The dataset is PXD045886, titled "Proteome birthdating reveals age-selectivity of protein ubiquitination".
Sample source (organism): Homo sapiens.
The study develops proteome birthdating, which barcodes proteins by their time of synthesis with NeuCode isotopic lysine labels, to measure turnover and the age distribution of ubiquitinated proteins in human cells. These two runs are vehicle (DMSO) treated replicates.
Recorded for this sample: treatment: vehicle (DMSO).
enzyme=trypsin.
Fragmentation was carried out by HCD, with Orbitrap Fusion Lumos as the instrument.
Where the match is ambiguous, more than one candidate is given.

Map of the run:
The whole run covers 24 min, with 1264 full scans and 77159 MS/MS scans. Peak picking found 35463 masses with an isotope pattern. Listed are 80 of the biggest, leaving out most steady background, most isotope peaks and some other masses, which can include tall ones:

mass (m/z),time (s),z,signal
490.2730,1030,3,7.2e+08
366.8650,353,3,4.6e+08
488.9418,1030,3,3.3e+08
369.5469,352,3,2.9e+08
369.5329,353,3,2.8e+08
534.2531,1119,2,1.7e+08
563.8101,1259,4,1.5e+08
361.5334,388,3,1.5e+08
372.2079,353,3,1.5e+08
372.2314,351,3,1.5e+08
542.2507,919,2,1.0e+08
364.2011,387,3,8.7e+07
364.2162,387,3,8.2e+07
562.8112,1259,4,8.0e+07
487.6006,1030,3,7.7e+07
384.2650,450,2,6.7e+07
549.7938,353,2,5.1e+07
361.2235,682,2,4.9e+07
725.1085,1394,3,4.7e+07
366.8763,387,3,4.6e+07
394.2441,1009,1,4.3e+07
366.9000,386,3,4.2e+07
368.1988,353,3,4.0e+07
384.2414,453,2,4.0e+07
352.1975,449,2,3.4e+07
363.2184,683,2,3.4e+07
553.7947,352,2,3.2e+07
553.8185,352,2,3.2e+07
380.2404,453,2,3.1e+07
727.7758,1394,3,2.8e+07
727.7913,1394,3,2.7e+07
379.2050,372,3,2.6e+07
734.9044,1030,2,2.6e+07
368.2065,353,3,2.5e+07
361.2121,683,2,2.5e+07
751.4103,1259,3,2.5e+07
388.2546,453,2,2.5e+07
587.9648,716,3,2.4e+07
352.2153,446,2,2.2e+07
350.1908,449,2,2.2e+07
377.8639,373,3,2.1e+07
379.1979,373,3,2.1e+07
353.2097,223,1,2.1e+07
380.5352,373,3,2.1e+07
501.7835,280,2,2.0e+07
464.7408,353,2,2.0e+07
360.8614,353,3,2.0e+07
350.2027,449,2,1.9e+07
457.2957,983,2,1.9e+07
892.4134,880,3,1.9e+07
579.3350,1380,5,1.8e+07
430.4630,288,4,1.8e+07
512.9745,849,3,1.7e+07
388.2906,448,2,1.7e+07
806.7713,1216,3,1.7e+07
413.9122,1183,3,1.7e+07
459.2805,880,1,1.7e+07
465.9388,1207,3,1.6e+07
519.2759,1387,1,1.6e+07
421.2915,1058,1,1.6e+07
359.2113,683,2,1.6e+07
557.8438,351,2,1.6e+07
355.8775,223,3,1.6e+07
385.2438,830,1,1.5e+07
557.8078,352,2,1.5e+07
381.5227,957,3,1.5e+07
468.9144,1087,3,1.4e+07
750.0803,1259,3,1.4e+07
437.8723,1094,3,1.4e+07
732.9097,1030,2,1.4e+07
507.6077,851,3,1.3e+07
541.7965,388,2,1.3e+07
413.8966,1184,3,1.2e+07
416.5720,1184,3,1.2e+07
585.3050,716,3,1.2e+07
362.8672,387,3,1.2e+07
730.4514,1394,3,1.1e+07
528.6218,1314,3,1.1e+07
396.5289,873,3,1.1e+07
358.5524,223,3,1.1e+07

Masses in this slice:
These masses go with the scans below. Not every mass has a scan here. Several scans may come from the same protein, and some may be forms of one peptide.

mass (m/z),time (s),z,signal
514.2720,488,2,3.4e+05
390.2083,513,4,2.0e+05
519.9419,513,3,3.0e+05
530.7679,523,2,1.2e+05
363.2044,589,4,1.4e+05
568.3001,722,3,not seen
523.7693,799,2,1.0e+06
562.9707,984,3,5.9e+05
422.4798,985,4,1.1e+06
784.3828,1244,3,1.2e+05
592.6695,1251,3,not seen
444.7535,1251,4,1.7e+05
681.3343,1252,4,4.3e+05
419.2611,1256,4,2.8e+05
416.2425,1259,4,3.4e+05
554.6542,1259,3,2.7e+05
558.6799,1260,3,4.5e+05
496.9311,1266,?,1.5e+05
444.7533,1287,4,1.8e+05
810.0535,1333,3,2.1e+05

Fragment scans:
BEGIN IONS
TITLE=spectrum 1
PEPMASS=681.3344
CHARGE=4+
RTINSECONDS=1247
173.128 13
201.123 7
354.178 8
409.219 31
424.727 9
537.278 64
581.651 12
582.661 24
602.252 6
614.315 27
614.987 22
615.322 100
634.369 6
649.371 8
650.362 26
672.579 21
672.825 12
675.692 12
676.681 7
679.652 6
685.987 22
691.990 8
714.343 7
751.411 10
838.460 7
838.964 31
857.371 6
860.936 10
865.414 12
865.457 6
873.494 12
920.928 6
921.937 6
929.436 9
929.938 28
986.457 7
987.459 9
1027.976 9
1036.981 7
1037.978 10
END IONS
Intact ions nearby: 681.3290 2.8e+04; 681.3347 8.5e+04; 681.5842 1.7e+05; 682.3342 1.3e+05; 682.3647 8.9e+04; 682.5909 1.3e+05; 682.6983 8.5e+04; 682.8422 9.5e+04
Fragment annotation: y3 +SFR = 409.219 | y4 +Q = 537.278 | y5 +L = 650.362 | y6 +T = 751.411 | y7 +N = 865.457 | y14^2 = 860.936 | b14^2 = 929.436 | b15^2 +N = 986.457 | b16^2 +T = 1036.981 | b2-H2O = 354.178 | b14-NH3^2 = 920.928 | b16-H2O^2 = 1027.976
Proposed peptides:
* EK[GG]LQEEMLQREEAENTLQSFR (probable)

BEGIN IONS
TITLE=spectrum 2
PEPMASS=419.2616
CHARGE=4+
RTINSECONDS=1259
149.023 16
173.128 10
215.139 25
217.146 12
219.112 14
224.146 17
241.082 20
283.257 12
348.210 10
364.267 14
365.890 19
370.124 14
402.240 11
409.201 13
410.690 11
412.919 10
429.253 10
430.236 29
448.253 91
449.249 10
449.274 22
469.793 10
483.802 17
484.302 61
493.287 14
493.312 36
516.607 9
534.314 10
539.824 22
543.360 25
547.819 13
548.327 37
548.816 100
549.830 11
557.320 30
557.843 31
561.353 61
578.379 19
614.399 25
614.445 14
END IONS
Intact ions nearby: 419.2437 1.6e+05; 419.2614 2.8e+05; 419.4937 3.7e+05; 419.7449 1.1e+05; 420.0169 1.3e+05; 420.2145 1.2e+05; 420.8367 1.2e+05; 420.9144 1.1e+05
Fragment annotation: y2 +K[Label:2H(4)]K[Label:2H(4)] = 283.257 | y5 +AFL = 614.445 | y6^2 +I = 364.267 | y8^2 +EE = 493.312 | b5 = 561.353 | y8-H2O^2 = 484.302
Proposed peptides:
* K[Label:2H(4)]VESLQEEIAFLK[Label:2H(4)]K[Label:2H(4)] (possible)

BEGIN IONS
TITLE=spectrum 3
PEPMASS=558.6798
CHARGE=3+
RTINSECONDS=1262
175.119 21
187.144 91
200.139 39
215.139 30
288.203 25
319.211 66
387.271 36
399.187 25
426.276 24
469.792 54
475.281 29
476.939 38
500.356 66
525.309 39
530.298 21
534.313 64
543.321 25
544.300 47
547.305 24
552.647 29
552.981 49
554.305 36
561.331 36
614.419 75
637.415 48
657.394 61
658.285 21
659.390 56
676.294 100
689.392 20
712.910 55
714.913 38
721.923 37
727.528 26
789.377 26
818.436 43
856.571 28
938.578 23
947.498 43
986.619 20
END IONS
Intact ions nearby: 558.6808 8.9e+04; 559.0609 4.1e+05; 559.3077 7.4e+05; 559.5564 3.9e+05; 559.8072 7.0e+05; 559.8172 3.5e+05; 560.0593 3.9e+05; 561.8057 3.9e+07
Fragment annotation: y6 = 727.528 | y7 +E = 856.571 | y11^2 = 657.394 | y12^2 +E = 721.923 | b8 = 947.498 | y12-H2O^2 = 712.910
Proposed peptides:
* K[Label:2H(4)]VESLQEEIAFLK[Label:2H(4)]K[Label:2H(4)] (unlikely)

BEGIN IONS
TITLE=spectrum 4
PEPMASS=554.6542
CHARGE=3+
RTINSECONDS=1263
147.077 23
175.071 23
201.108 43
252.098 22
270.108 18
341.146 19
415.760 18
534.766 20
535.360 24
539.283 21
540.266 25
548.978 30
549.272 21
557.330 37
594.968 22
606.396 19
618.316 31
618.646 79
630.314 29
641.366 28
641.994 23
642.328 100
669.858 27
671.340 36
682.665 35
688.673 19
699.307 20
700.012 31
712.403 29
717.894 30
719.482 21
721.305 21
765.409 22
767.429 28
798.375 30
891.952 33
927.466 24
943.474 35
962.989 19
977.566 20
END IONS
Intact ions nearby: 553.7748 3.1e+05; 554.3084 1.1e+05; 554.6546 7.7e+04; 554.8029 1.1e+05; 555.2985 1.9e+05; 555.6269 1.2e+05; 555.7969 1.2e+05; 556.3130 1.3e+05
Fragment annotation: y4 = 535.360 | y5 +A = 606.396 | y6 +I = 719.482 | y8 +EE = 977.566 | y12^2 = 717.894 | y13^2 +V = 767.429 | b5 = 557.330 | b8 +QEE = 943.474 | y7-H2O^2 = 415.760 | parent-NH3^3 = 548.978
Proposed peptides:
* KVESLQEEIAFLKK (confident)

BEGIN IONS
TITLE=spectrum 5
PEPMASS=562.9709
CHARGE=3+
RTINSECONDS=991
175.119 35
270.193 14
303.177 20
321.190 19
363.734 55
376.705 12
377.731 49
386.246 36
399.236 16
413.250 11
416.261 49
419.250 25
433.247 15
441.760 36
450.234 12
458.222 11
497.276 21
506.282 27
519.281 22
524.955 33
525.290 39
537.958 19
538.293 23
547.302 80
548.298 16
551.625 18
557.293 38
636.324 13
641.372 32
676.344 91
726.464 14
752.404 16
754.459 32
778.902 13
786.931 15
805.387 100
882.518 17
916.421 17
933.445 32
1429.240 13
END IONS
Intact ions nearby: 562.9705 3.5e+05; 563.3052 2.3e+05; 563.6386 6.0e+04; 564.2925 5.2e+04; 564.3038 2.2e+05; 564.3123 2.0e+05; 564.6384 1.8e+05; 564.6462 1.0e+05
Fragment annotation: y1 +R = 175.119 | y2 +Q = 303.177 | y3 +L = 416.261 | y4 +M = 547.302 | y5 +E = 676.344 | y6 +E = 805.387 | y7 +Q = 933.445 | b2 +LR = 270.193 | b3 +E = 399.236 | b4 +K[GG] = 641.372 | b4^2 = 321.190 | b5 +L = 754.459 | b5^2 = 377.731 | b6 +Q = 882.518 | b6^2 = 441.760 | b7^2 +E = 506.282 | b9^2 +EM = 636.324 | y7-NH3 = 916.421 | y7-H2O^2 = 458.222 | y11-NH3^2 = 778.902 | b6-NH3^2 = 433.247 | b7-H2O^2 = 497.276 | a5 = 726.464 | parent-NH3^3 = 557.293
Proposed peptides:
* LREK[GG]LQEEMLQR (confident)

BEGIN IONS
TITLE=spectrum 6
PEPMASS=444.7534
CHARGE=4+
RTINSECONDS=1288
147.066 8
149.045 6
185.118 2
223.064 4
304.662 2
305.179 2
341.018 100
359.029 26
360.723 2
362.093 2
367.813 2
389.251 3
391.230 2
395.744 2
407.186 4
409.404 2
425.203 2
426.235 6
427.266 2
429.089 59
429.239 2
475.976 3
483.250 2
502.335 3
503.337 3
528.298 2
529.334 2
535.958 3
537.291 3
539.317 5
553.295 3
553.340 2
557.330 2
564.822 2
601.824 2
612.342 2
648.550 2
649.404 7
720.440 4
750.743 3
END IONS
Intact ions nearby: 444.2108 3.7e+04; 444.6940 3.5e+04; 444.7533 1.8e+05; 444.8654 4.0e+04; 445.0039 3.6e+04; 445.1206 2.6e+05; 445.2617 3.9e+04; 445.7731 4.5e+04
Compared with scan 4, this peptide measures about 114.04 Da heavier. The peaks in common include scan 4's b5. Moved by the same mass: scan 4's y4 to 649.404, y5 to 720.440.
Fragment annotation: y2 +K[GG]K = 389.251 | y3 +L = 502.335 | y4 +F = 649.404 | y5 +A = 720.440 | y5^2 = 360.723 | b5 = 557.330 | y9-NH3^2 = 601.824 | b4-H2O = 426.235 | b5-H2O = 539.317 | a5 = 529.334
Proposed peptides:
* KVESLQEEIAFLK[GG]K (likely)
* KVESLQEEIAFLKK[GG] (unlikely)
The site of the modification is ambiguous.

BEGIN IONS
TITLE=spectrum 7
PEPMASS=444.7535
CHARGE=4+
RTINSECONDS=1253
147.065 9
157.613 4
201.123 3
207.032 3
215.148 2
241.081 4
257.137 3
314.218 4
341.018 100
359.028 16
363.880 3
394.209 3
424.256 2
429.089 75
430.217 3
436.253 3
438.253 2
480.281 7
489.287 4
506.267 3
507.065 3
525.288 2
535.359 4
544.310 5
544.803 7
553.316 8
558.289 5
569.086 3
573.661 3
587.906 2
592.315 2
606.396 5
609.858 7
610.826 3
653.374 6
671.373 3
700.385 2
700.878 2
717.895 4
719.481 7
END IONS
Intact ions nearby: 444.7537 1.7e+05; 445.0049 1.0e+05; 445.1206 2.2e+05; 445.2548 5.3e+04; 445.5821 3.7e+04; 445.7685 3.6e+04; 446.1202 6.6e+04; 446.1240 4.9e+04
Relative to scan 4, this peptide measures about 114.04 Da heavier. The peaks in common include that scan's y4, y5, y6 and y12^2. Shifted by that mass: scan 4's b5 to 671.373.
Fragment annotation: y4 = 535.359 | y5 +A = 606.396 | y6 +I = 719.481 | y8^2 +EE = 489.287 | y9^2 +Q = 553.316 | y10^2 +L = 609.858 | y11^2 +S = 653.374 | y12^2 +E = 717.895 | b4 = 558.289 | b5 +L = 671.373 | y8-H2O^2 = 480.281 | y9-H2O^2 = 544.310 | y9-NH3^2 = 544.803 | a1 = 215.148 | a2 = 314.218
Proposed peptides:
* K[GG]VESLQEEIAFLKK (confident)

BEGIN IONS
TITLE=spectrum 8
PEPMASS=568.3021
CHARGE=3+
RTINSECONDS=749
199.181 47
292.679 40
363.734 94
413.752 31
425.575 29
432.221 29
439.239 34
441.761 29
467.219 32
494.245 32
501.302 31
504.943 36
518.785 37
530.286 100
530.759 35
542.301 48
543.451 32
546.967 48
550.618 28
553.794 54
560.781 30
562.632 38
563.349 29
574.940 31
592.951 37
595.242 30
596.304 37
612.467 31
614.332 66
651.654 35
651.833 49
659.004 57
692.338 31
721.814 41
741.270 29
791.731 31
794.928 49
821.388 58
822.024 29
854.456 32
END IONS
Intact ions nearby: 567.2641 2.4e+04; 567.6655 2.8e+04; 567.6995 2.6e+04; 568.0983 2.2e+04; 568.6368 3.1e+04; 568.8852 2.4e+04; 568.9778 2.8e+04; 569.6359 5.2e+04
Compared with scan 5, the neutral mass is about 15.99 Da heavier. The peaks in common include scan 5's b6^2. Shifted by that mass: that scan's y5 to 692.338, y6 to 821.388.
Fragment annotation: y5 = 692.338 | y6 +E = 821.388 | b6^2 = 441.761 | parent-CH4SO^3 = 546.967 | parent-NH3^3 = 562.632
Proposed peptides:
* LREK[GG]LQEEM[Oxidation]LQR (possible)

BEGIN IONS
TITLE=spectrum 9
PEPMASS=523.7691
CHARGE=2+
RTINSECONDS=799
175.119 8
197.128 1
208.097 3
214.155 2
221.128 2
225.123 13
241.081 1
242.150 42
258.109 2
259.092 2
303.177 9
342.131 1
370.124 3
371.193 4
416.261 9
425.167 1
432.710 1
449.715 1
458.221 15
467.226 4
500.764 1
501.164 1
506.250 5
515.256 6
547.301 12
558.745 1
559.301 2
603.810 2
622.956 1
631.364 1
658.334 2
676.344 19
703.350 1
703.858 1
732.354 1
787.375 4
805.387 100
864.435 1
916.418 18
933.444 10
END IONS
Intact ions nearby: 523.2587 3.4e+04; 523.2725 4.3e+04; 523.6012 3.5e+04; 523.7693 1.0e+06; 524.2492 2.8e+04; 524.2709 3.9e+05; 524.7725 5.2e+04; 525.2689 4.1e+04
Relative to scan 5, the neutral mass is about 640.37 Da lighter. Recurring here: that scan's y1, y2, y3, y4, y5, y6 and y7. Moved by the same mass: that scan's b6 to 242.150 (b2 here).
Fragment annotation: y1 +R = 175.119 | y2 +Q = 303.177 | y3 +L = 416.261 | y4 +M = 547.301 | y5 +E = 676.344 | y6 +E = 805.387 | y7 +Q = 933.444 | y7^2 = 467.226 | b2 +LQ = 242.150 | b3 +E = 371.193 | y5-H2O = 658.334 | y6-H2O = 787.375 | y7-NH3 = 916.418 | y7-H2O^2 = 458.221 | b2-NH3 = 225.123 | a2 = 214.155 | parent-NH3^2 = 515.256 | int. EE-H2O = 241.081 | int. QE = 258.109 | int. EE = 259.092
Proposed peptides:
* LQEEMLQR (confident)

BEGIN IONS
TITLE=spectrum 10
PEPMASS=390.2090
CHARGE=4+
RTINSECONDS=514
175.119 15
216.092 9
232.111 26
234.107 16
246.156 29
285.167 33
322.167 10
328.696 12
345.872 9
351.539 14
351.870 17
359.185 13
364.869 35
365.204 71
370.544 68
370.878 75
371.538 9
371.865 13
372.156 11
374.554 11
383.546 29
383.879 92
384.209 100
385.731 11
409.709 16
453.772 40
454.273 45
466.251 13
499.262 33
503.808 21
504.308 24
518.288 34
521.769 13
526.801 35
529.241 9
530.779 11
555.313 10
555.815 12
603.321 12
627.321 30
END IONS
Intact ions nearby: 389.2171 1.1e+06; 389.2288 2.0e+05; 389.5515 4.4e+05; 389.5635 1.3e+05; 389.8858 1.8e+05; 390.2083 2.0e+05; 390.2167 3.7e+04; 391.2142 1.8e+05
Fragment annotation: y1 +R = 175.119 | y2 +A = 246.156 | y4 +DK[GG] = 603.321 | y5^2 +N = 359.185 | y6^2 +T = 409.709 | y7^2 +L = 466.251 | b2 +RQ = 285.167 | b4 +VD = 499.262 | b5 +Q = 627.321 | y8-NH3^2 = 521.769
Proposed peptides:
* RQVDQLTNDK[GG]AR (confident)

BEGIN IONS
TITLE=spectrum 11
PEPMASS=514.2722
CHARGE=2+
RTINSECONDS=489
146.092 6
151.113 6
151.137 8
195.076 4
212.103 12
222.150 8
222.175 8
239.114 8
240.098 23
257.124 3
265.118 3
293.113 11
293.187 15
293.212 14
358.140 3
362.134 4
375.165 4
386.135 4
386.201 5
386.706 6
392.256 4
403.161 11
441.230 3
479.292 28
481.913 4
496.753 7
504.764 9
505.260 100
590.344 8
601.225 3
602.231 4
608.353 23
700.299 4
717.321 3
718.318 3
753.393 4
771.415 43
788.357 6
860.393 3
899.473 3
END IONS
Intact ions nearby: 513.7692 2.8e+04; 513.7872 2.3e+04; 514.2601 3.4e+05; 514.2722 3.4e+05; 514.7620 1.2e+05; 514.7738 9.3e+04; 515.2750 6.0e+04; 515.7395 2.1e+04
Fragment annotation: y1 +K[Label:2H(4)] = 151.137 | y2 +A = 222.175 | y3 +A = 293.212 | y6 +ESV = 608.353 | y7 +Y = 771.415 | y8 +Q = 899.473 | b2 +QQ = 257.124 | y6-H2O = 590.344 | y8-H2O^2 = 441.230 | b2-H2O = 239.114 | b2-NH3 = 240.098 | b3-NH3 = 403.161 | b6-H2O = 717.321 | b7-H2O = 788.357 | parent-H2O^2 = 505.260 | int. YE-CO = 265.118 | int. YE = 293.113
Proposed peptides:
* QQYESVAAK[Label:2H(4)] (confident)

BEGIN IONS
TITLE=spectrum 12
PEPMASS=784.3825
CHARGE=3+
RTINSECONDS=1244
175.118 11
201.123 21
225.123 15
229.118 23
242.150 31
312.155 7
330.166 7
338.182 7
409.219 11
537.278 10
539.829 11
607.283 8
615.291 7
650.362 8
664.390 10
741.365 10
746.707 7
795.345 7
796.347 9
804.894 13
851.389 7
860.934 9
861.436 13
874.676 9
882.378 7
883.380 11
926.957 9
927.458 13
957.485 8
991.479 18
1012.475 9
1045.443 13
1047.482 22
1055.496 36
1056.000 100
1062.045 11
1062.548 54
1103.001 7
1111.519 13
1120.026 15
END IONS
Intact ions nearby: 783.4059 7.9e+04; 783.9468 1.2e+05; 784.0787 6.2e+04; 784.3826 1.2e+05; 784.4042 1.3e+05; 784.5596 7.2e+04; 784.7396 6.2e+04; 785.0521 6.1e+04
Against scan 1, the neutral mass is about 371.18 Da lighter. The peaks in common include that scan's y3, y4, y5 and y14^2. Shifted by that mass, divided by the ion's charge: scan 1's b16^2 to 851.389 (b14^2 here).
Fragment annotation: y1 +R = 175.118 | y3 +SF = 409.219 | y4 +Q = 537.278 | y5 +L = 650.362 | y14^2 = 860.934 | y17^2 +EEM = 1055.496 | b2 +LQ = 242.150 | b14^2 = 851.389 | b2-NH3 = 225.123 | y14^2 M+1 = 861.436
Proposed peptides:
* LQEEMLQREEAENTLQSFR (probable)

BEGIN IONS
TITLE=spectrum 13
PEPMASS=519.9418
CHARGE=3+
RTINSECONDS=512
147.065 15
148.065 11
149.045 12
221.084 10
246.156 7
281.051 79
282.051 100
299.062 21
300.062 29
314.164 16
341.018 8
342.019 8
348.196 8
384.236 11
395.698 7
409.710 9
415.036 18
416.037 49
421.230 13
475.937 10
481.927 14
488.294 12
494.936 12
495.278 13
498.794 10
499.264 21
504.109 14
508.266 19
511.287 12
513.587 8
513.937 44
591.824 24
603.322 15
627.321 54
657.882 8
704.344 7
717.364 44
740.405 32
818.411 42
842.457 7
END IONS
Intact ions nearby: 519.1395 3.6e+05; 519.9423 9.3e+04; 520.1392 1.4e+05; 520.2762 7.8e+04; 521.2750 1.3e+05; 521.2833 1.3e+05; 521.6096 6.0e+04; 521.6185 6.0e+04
Same neutral mass as scan 10, at another charge and at about the same time. The peaks in common include that scan's b4, b5, y2, y4 and y6^2.
Fragment annotation: y2 +AR = 246.156 | y3 +K[GG] = 488.294 | y4 +D = 603.322 | y5 +N = 717.364 | y6 +T = 818.411 | y6^2 = 409.710 | b3 +RQV = 384.236 | b4 +D = 499.264 | b5 +Q = 627.321 | b5^2 = 314.164 | b6 +L = 740.405 | b7^2 +T = 421.230 | parent-H2O^3 = 513.937
Proposed peptides:
* RQVDQLTNDK[GG]AR (confident)

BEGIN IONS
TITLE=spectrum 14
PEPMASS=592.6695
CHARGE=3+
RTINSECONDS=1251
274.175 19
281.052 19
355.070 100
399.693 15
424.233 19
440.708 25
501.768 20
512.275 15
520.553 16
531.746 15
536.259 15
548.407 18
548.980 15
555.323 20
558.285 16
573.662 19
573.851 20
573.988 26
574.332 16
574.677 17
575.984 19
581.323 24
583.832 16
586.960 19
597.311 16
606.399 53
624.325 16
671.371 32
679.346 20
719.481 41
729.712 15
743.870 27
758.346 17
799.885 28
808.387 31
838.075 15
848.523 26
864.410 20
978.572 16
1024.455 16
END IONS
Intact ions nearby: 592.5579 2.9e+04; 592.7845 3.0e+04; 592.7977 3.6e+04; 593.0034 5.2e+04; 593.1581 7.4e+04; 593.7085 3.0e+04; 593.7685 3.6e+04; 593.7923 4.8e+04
Same neutral mass as scan 7, in a different charge state and at about the same time. The peaks in common include scan 7's b4, b5, y5 and y6.
Fragment annotation: y5 = 606.399 | y6 +I = 719.481 | y7 +E = 848.523 | b4 = 558.285 | b5 +L = 671.371
Proposed peptides:
* K[GG]VESLQEEIAFLKK (probable)

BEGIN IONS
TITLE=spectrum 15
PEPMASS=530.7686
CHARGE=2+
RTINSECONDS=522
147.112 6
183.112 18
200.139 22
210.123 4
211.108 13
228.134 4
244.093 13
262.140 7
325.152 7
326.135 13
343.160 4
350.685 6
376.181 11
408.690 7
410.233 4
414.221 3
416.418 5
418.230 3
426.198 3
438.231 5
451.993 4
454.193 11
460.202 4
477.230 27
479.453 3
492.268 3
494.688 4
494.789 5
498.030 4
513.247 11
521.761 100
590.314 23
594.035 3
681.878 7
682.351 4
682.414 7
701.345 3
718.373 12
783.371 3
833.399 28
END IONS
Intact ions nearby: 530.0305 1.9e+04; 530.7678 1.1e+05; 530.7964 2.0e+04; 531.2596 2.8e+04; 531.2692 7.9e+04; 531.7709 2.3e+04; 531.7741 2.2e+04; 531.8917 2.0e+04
Fragment annotation: y1 +K = 147.112 | y2 +D = 262.140 | y3 +N = 376.181 | y4 +T = 477.230 | y5 +L = 590.314 | y6 +Q = 718.373 | y7 +D = 833.399 | b2 +QV = 228.134 | b3 +D = 343.160 | y4-NH3 = 460.202 | y6-NH3 = 701.345 | y6-H2O^2 = 350.685 | y7-NH3^2 = 408.690 | b2-H2O = 210.123 | b2-NH3 = 211.108 | b3-H2O = 325.152 | b3-NH3 = 326.135 | b4-NH3 = 454.193 | a2 = 200.139 | parent-H2O^2 = 521.761 | int. DQ = 244.093
Proposed peptides:
* QVDQLTNDK (confident)

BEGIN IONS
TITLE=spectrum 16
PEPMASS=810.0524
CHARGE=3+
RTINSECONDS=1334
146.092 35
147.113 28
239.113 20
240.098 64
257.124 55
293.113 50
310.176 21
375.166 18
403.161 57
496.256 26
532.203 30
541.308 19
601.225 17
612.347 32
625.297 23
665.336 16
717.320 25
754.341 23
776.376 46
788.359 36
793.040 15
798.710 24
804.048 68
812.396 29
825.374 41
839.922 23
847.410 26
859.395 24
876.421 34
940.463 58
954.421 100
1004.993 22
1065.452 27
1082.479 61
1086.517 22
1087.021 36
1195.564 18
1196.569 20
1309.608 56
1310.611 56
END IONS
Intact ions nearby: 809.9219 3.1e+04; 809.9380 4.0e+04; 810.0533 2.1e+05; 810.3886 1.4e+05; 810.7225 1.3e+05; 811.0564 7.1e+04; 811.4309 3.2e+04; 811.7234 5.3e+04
Fragment annotation: y1 +K = 147.113 | y2 +Y = 310.176 | y3 +W = 496.256 | y4 +E = 625.297 | y5 +E = 754.341 | y6 +A = 825.374 | y7 +E = 954.421 | y8 +Q = 1082.479 | y9 +L = 1195.564 | y10 +N = 1309.608 | y11^2 +K[GG] = 776.376 | y13^2 +AA = 847.410 | y15^2 +SV = 940.463 | y16^2 +E = 1004.993 | y17^2 +Y = 1086.517 | b2 +QQ = 257.124 | y8-NH3 = 1065.452 | b2-H2O = 239.113 | b2-NH3 = 240.098 | b3-NH3 = 403.161 | b4-NH3 = 532.203 | b6-H2O = 717.320 | b7-H2O = 788.359 | b8-H2O = 859.395 | parent-H2O^3 = 804.048 | int. YE = 293.113 | int. AK[GG]NL = 541.308 | y17^2 M+1 = 1087.021 | y9 M+1 = 1196.569 | y10 M+1 = 1310.611
Proposed peptides:
* QQYESVAAK[GG]NLQEAEEWYK (confident)

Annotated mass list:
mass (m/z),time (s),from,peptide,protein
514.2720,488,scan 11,QQYESVAAK[Label:2H(4)],VIM
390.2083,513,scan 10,RQVDQLTNDK[GG]AR,VIM
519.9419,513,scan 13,RQVDQLTNDK[GG]AR,VIM
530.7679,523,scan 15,QVDQLTNDK,VIM
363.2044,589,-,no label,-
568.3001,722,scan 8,LREK[GG]LQEEM[Oxidation]LQR (uncertain),"VIM, if the peptide is right"
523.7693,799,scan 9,LQEEMLQR,VIM
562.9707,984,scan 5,LREK[GG]LQEEMLQR,VIM
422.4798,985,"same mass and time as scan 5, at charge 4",LREK[GG]LQEEMLQR,VIM
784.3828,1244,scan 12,LQEEMLQREEAENTLQSFR,VIM
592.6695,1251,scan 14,K[GG]VESLQEEIAFLKK,VIM
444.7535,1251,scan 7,K[GG]VESLQEEIAFLKK,VIM
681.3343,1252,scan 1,EK[GG]LQEEMLQREEAENTLQSFR,VIM
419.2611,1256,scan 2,K[Label:2H(4)]VESLQEEIAFLK[Label:2H(4)]K[Label:2H(4)] (only a guess),"VIM, if the peptide is right"
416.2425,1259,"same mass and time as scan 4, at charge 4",KVESLQEEIAFLKK,VIM
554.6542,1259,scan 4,KVESLQEEIAFLKK,VIM
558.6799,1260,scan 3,K[Label:2H(4)]VESLQEEIAFLK[Label:2H(4)]K[Label:2H(4)] (only a guess),"VIM, if the peptide is right"
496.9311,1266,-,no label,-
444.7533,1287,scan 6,KVESLQEEIAFLK[GG]K (site uncertain),VIM
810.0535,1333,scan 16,QQYESVAAK[GG]NLQEAEEWYK,VIM

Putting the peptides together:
- Scans 1, 4, 5, 6, 7, 9, 10, 11, 12, 13, 14, 15 and 16: 9 peptides of Vimentin (VIM, P08670). These scans cover residues 159-170, 185-207, 223-236 and 274-292 of its 466 residues. Scans 2, 3 and 8 may belong here too.